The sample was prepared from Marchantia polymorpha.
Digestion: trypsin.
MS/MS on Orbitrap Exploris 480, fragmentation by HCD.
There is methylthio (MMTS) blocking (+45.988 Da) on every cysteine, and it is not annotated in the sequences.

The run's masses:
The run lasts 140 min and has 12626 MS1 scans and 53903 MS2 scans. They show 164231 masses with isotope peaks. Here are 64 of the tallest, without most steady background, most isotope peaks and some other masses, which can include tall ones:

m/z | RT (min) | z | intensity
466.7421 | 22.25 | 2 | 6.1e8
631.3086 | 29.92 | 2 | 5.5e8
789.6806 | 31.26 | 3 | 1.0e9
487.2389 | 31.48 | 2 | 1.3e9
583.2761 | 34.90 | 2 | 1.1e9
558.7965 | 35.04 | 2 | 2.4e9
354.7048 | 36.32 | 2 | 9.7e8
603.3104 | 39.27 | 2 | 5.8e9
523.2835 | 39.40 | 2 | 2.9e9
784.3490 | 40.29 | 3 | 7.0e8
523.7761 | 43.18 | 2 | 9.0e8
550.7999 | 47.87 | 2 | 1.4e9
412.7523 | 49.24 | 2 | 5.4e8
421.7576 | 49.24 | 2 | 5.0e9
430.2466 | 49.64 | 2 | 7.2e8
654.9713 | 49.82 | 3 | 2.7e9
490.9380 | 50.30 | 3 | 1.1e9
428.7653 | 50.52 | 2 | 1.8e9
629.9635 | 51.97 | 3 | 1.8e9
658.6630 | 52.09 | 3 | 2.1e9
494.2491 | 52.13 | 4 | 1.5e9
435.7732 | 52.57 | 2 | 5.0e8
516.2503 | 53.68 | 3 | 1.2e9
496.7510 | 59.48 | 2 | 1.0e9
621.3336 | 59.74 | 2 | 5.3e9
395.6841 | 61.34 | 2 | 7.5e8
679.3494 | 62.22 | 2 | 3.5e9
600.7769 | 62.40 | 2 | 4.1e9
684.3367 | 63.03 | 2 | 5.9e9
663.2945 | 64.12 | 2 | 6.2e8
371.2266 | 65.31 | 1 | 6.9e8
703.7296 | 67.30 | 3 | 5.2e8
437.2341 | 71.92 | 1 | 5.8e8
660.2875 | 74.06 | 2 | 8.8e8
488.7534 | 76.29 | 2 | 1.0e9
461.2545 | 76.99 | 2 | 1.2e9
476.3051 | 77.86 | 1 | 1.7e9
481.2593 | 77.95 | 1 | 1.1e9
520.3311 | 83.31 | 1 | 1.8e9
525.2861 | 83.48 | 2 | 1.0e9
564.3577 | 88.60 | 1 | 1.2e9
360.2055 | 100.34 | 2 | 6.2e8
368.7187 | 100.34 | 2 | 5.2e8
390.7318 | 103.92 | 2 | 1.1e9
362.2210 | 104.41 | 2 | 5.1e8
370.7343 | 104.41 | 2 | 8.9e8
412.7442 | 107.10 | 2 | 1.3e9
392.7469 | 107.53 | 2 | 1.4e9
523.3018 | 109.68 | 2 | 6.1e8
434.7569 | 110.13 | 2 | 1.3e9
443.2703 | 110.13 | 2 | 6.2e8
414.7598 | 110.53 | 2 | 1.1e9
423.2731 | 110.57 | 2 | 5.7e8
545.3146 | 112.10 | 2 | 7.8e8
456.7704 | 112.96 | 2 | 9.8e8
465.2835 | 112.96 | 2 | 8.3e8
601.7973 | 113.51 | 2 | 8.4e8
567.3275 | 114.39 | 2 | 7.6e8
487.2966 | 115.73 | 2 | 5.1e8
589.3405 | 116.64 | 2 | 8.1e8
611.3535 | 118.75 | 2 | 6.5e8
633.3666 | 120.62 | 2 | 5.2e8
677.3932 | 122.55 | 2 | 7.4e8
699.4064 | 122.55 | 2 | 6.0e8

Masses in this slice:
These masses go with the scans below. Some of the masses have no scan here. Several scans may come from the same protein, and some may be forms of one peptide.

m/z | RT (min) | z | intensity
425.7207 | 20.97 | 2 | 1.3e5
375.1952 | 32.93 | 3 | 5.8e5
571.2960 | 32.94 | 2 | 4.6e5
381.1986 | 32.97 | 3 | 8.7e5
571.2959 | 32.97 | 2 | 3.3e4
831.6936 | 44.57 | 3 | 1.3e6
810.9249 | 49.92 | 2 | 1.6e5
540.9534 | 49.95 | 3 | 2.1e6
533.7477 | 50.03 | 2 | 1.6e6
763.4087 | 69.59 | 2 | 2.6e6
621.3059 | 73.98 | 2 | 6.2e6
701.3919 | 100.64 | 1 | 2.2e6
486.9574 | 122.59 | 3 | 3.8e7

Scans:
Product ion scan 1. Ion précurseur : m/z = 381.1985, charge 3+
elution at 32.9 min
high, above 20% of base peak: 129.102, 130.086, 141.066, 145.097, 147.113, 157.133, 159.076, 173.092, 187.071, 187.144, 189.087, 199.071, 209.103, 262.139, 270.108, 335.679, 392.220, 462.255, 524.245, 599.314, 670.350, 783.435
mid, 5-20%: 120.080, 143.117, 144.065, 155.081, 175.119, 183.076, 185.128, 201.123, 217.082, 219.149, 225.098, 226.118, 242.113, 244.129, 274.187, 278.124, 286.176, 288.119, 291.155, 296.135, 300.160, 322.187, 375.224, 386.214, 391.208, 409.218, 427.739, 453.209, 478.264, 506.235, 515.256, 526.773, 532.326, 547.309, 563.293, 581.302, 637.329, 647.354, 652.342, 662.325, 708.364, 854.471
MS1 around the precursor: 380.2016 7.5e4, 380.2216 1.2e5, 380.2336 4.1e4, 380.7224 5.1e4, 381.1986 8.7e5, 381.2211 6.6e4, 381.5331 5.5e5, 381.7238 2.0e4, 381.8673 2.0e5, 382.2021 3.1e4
Best match: ADTAIAHSLDK
Estimated probability: 0.99
From: Uncharacterized protein (AXG93_1504s1120, A0A176VPR8)
Assignments:
| m/z | ion |
|---|---|
| 129.102 | y1-H2O |
| 130.086 | y1-NH3 |
| 145.097 | TA-CO internal |
| 147.113 | y1 |
| 155.081 | TA-H2O internal |
| 157.133 | AI-CO internal |
| 159.076 | a2 |
| 173.092 | TA internal |
| 185.128 | AI internal |
| 187.071 | b2 |
| 189.087 | DT-CO internal |
| 199.071 | DT-H2O internal |
| 201.123 | SL internal |
| 209.103 | AH internal |
| 217.082 | DT internal |
| 225.098 | HS internal |
| 244.129 | y2-H2O |
| 262.139 | y2 |
| 270.108 | b3-H2O |
| 278.124 | AHS-H2O internal |
| 286.176 | TAI internal |
| 288.119 | b3 |
| 291.155 | y5-H2O++ |
| 296.135 | AHS internal |
| 300.160 | y5++ |
| 322.187 | IAH internal |
| 335.679 | y6++ |
| 375.224 | y3 |
| 392.220 | y7++ |
| 409.218 | IAHS internal |
| 427.739 | y8++ |
| 453.209 | HSLD internal |
| 462.255 | y4 |
| 478.264 | y9++ |
| 526.773 | y10-H2O++ |
| 581.302 | y5-H2O |
| 599.314 | y5 |
| 652.342 | y6-H2O |
| 662.325 | b7-H2O |
| 670.350 | y6 |
| 783.435 | y7 |
| 854.471 | y8 |

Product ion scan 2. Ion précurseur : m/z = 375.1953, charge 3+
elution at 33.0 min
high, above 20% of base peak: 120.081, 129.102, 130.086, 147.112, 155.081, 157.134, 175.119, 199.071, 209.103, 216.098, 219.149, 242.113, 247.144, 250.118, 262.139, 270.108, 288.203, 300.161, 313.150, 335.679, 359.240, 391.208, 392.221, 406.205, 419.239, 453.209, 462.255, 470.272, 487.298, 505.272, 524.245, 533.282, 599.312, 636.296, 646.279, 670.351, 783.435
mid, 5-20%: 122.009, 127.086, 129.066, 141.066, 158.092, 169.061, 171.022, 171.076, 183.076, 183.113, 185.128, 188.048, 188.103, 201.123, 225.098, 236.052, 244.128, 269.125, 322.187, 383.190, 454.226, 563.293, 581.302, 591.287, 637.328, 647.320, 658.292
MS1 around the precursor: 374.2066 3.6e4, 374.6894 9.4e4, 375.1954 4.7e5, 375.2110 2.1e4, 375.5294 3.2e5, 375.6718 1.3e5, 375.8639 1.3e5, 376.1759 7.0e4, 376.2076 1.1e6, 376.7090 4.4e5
Relative to scan 1, this peptide measures about 18.01 Da lighter. Shared peaks include scan 1's y2, y4, y5, y5++, y6, y6++, y7 and y7++. Shifted by that mass: that scan's b2 to 169.061, b3 to 270.108.
Best match: AD[Dehydrated]TAIAHSLDK
Estimated probability: 0.65
Also possible: ADT[Dehydrated]AIAHSLDK 0.25
From: Uncharacterized protein (AXG93_1504s1120, A0A176VPR8)
Assignments, assuming the first:
| m/z | ion |
|---|---|
| 129.102 | y1-H2O |
| 130.086 | y1-NH3 |
| 141.066 | a2 |
| 147.112 | y1 |
| 169.061 | b2 |
| 242.113 | a3 |
| 244.128 | y2-H2O |
| 262.139 | y2 |
| 270.108 | b3 |
| 300.161 | y5++ |
| 322.187 | IAH internal |
| 335.679 | y6++ |
| 383.190 | D[Dehydrated]TAI internal |
| 392.221 | y7++ |
| 453.209 | HSLD internal |
| 454.226 | b5 |
| 462.255 | y4 |
| 581.302 | y5-H2O |
| 599.312 | y5 |
| 670.351 | y6 |
| 783.435 | y7 |

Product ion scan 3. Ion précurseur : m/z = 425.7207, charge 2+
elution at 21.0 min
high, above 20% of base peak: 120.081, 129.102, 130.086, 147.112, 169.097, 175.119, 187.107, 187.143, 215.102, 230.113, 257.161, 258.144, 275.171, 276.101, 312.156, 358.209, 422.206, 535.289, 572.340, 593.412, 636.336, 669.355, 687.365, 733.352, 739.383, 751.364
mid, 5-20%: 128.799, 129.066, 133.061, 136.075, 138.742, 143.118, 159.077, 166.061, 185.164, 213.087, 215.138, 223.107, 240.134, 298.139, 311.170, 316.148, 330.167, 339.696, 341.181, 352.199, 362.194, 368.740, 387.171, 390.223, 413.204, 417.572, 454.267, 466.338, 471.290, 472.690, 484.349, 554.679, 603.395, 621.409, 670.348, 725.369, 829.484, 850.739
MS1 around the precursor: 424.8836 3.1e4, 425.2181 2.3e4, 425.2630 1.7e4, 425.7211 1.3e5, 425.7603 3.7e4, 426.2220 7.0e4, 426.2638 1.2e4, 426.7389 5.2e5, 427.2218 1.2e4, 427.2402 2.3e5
Best match: VDTLM[Oxidation]QK
Estimated probability: 0.99
From: Dolichyl-diphosphooligosaccharide--protein glycosyltransferase subunit 1 (AXG93_4476s1080, A0A176W6K3)
Assignments:
| m/z | ion |
|---|---|
| 129.102 | y1-H2O |
| 130.086 | y1-NH3 |
| 147.112 | y1 |
| 187.107 | a2 |
| 215.102 | b2 |
| 257.161 | y2-H2O |
| 258.144 | y2-NH3 |
| 275.171 | y2 |
| 298.139 | b3-H2O |
| 312.156 | DTL-H2O internal |
| 316.148 | b3 |
| 330.167 | DTL internal |
| 358.209 | y3-CH4SO |
| 422.206 | y3 |
| 471.290 | y4-CH4SO |
| 535.289 | y4 |
| 572.340 | y5-CH4SO |
| 636.336 | y5 |
| 687.365 | y6-CH4SO |
| 733.352 | y6-H2O |
| 751.364 | y6 |

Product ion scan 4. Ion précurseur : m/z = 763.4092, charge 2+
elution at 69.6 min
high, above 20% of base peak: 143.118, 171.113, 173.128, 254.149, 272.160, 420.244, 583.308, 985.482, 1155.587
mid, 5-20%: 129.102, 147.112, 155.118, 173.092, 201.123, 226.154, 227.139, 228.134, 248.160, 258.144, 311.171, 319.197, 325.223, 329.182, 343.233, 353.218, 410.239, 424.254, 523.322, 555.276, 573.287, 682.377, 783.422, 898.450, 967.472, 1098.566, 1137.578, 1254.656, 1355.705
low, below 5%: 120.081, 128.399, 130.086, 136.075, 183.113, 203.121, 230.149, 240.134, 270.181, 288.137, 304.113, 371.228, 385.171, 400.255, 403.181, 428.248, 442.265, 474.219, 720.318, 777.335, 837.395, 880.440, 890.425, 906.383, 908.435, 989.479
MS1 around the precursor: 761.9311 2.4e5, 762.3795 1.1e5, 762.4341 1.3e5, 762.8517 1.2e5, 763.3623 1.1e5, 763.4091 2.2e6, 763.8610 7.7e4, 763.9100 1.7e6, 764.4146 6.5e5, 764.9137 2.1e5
Best match: VATVGLSDTVYTATK
Estimated probability: 0.99
From: CBS domain-containing protein (AXG93_2079s1210, A0A176VTJ3)
Assignments:
| m/z | ion |
|---|---|
| 129.102 | y1-H2O |
| 130.086 | y1-NH3 |
| 136.075 | immonium Y |
| 143.118 | a2 |
| 147.112 | y1 |
| 171.113 | b2 |
| 173.092 | AT internal |
| 173.128 | TV-CO internal |
| 183.113 | TV-H2O internal |
| 201.123 | TV internal |
| 230.149 | y2-H2O |
| 240.134 | TVG-H2O internal |
| 248.160 | y2 |
| 254.149 | b3-H2O |
| 258.144 | TVG internal |
| 270.181 | VGL internal |
| 272.160 | b3 |
| 304.113 | SDT internal |
| 319.197 | y3 |
| 329.182 | ATVG internal |
| 343.233 | a4 |
| 353.218 | b4-H2O |
| 371.228 | b4 |
| 400.255 | a5 |
| 403.181 | SDTV internal |
| 410.239 | b5-H2O |
| 420.244 | y4 |
| 428.248 | b5 |
| 523.322 | b6-H2O |
| 583.308 | y5 |
| 682.377 | y6 |
| 783.422 | y7 |
| 880.440 | y8-H2O |
| 898.450 | y8 |
| 967.472 | y9-H2O |
| 985.482 | y9 |
| 1098.566 | y10 |
| 1137.578 | y11-H2O |
| 1155.587 | y11 |
| 1254.656 | y12 |
| 1355.705 | y13 |

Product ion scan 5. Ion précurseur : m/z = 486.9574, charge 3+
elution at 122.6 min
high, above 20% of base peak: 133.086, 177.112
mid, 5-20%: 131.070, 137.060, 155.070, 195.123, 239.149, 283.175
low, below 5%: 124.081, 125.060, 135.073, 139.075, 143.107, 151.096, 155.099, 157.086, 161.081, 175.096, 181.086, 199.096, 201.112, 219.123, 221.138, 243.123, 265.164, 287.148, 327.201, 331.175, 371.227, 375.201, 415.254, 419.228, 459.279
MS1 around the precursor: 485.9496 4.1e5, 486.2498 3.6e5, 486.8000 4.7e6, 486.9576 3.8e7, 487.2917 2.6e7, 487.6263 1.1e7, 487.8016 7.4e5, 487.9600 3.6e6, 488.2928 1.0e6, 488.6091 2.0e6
Best match: not identified

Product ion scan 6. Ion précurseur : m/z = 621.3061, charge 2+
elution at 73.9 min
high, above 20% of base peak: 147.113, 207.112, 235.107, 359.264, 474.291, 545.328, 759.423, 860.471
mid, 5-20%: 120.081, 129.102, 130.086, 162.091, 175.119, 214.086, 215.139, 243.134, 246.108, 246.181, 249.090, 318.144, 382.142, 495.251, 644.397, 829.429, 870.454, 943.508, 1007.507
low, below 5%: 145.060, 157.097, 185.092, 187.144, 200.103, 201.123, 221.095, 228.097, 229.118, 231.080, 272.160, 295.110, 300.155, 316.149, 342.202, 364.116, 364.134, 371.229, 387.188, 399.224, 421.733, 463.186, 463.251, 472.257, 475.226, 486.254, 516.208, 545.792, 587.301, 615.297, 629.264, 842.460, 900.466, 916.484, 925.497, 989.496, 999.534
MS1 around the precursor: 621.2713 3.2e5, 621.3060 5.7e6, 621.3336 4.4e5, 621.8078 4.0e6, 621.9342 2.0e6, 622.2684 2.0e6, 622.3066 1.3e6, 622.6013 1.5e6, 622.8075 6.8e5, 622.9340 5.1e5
Best match: unidentified

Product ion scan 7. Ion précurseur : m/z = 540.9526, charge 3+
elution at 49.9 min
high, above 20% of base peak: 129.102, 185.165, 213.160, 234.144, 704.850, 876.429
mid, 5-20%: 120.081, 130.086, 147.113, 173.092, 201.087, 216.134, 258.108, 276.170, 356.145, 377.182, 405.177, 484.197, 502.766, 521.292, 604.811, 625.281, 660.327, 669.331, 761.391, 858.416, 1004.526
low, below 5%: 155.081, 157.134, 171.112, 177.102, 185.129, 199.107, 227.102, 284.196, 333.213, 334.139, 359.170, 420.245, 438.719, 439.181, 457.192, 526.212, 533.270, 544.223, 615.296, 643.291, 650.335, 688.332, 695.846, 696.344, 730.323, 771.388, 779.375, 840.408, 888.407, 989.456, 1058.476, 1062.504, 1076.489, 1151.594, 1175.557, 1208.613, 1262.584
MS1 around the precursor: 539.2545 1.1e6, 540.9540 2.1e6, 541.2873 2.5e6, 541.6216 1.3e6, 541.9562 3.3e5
Best match: VIAEGFKPEETSVSK
Estimated probability: 0.99
From: CBS domain-containing protein (AXG93_2079s1210, A0A176VTJ3)
Assignments:
| m/z | ion |
|---|---|
| 120.081 | immonium F |
| 129.102 | y1-H2O |
| 130.086 | y1-NH3 |
| 147.113 | y1 |
| 157.134 | IA-CO internal |
| 173.092 | AE-CO internal |
| 185.129 | IA internal |
| 185.165 | a2 |
| 199.107 | PE-CO internal |
| 201.087 | AE internal |
| 213.160 | b2 |
| 216.134 | y2-H2O |
| 227.102 | PE internal |
| 234.144 | y2 |
| 258.108 | AEG internal |
| 276.170 | FK internal |
| 284.196 | b3 |
| 333.213 | y3 |
| 334.139 | EGF internal |
| 356.145 | PEE internal |
| 405.177 | AEGF internal |
| 420.245 | y4 |
| 438.719 | y8++ |
| 457.192 | PEET internal |
| 502.766 | y9++ |
| 521.292 | y5 |
| 544.223 | PEETS internal |
| 604.811 | y11++ |
| 643.291 | PEETSV internal |
| 650.335 | y6 |
| 660.327 | y12-H2O++ |
| 669.331 | y12++ |
| 695.846 | y13-H2O++ |
| 696.344 | y13-H2O++ 13C |
| 704.850 | y13++ |
| 761.391 | y14++ |
| 779.375 | y7 |
| 858.416 | y8-H2O |
| 876.429 | y8 |
| 1004.526 | y9 |
| 1151.594 | y10 |
| 1208.613 | y11 |

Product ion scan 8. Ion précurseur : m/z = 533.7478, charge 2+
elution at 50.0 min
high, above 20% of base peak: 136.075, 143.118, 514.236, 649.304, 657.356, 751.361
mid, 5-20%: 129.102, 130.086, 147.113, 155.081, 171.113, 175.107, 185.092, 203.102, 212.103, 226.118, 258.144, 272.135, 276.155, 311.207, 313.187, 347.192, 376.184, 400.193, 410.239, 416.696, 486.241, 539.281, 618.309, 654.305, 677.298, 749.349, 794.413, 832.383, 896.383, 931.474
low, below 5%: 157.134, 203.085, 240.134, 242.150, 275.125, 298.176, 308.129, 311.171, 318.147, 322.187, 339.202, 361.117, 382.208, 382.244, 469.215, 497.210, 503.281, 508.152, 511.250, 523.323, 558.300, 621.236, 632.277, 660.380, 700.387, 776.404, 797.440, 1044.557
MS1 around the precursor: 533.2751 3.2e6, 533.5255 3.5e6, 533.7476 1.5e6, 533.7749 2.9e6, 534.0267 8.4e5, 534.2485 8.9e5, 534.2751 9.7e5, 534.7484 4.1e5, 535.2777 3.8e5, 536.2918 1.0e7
Best match: GIM[Oxidation]MDNIEK
Estimated probability: 0.99
From: Uncharacterized protein (AXG93_1504s1120, A0A176VPR8)
Assignments:
| m/z | ion |
|---|---|
| 129.102 | y1-H2O |
| 130.086 | y1-NH3 |
| 143.118 | a2 |
| 147.113 | y1 |
| 171.113 | b2 |
| 258.144 | y2-H2O |
| 276.155 | y2 |
| 318.147 | b3 |
| 503.281 | y4 |
| 618.309 | y5 |
| 749.349 | y6 |
| 832.383 | y7-CH4SO |
| 896.383 | y7 |
Another precursor seems to contribute: RDQNYPGAIAIHHPNVAEK, 4+, precursor 533.28. Ions: b2 272.135, y3 347.192, b3 400.193, b4 514.236, y6 657.356, b5 677.298, y7 794.413, y8 931.474, y9 1044.557

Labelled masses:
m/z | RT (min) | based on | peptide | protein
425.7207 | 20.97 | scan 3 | VDTLM[Oxidation]QK | Dolichyl-diphosphooligosaccharide--protein glycosyltransferase subunit 1 (A0A176W6K3)
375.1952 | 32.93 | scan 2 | AD[Dehydrated]TAIAHSLDK (site uncertain) | Uncharacterized protein (A0A176VPR8)
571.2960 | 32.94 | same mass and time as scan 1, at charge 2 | ADTAIAHSLDK | Uncharacterized protein (A0A176VPR8)
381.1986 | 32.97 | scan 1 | ADTAIAHSLDK | Uncharacterized protein (A0A176VPR8)
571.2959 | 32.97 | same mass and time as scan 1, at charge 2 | ADTAIAHSLDK | Uncharacterized protein (A0A176VPR8)
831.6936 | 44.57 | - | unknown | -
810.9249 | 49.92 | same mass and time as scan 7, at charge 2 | VIAEGFKPEETSVSK | CBS domain-containing protein (A0A176VTJ3)
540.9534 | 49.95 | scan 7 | VIAEGFKPEETSVSK | CBS domain-containing protein (A0A176VTJ3)
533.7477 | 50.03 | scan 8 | GIM[Oxidation]MDNIEK | Uncharacterized protein (A0A176VPR8)
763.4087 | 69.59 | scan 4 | VATVGLSDTVYTATK | CBS domain-containing protein (A0A176VTJ3)
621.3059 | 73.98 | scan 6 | unknown | -
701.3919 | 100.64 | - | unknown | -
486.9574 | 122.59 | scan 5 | probably a PEG-type polymer or detergent, in a series 44.026 Da apart in neutral mass | -

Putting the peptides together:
- Scans 1, 2 and 8: 2 peptides of Uncharacterized protein (AXG93_1504s1120, A0A176VPR8). These scans cover residues 231-241 and 292-300 of its 369 residues.
- Scans 4 and 7: 2 peptides of CBS domain-containing protein (AXG93_2079s1210, A0A176VTJ3). These scans cover residues 112-126 and 236-250 of its 575 residues.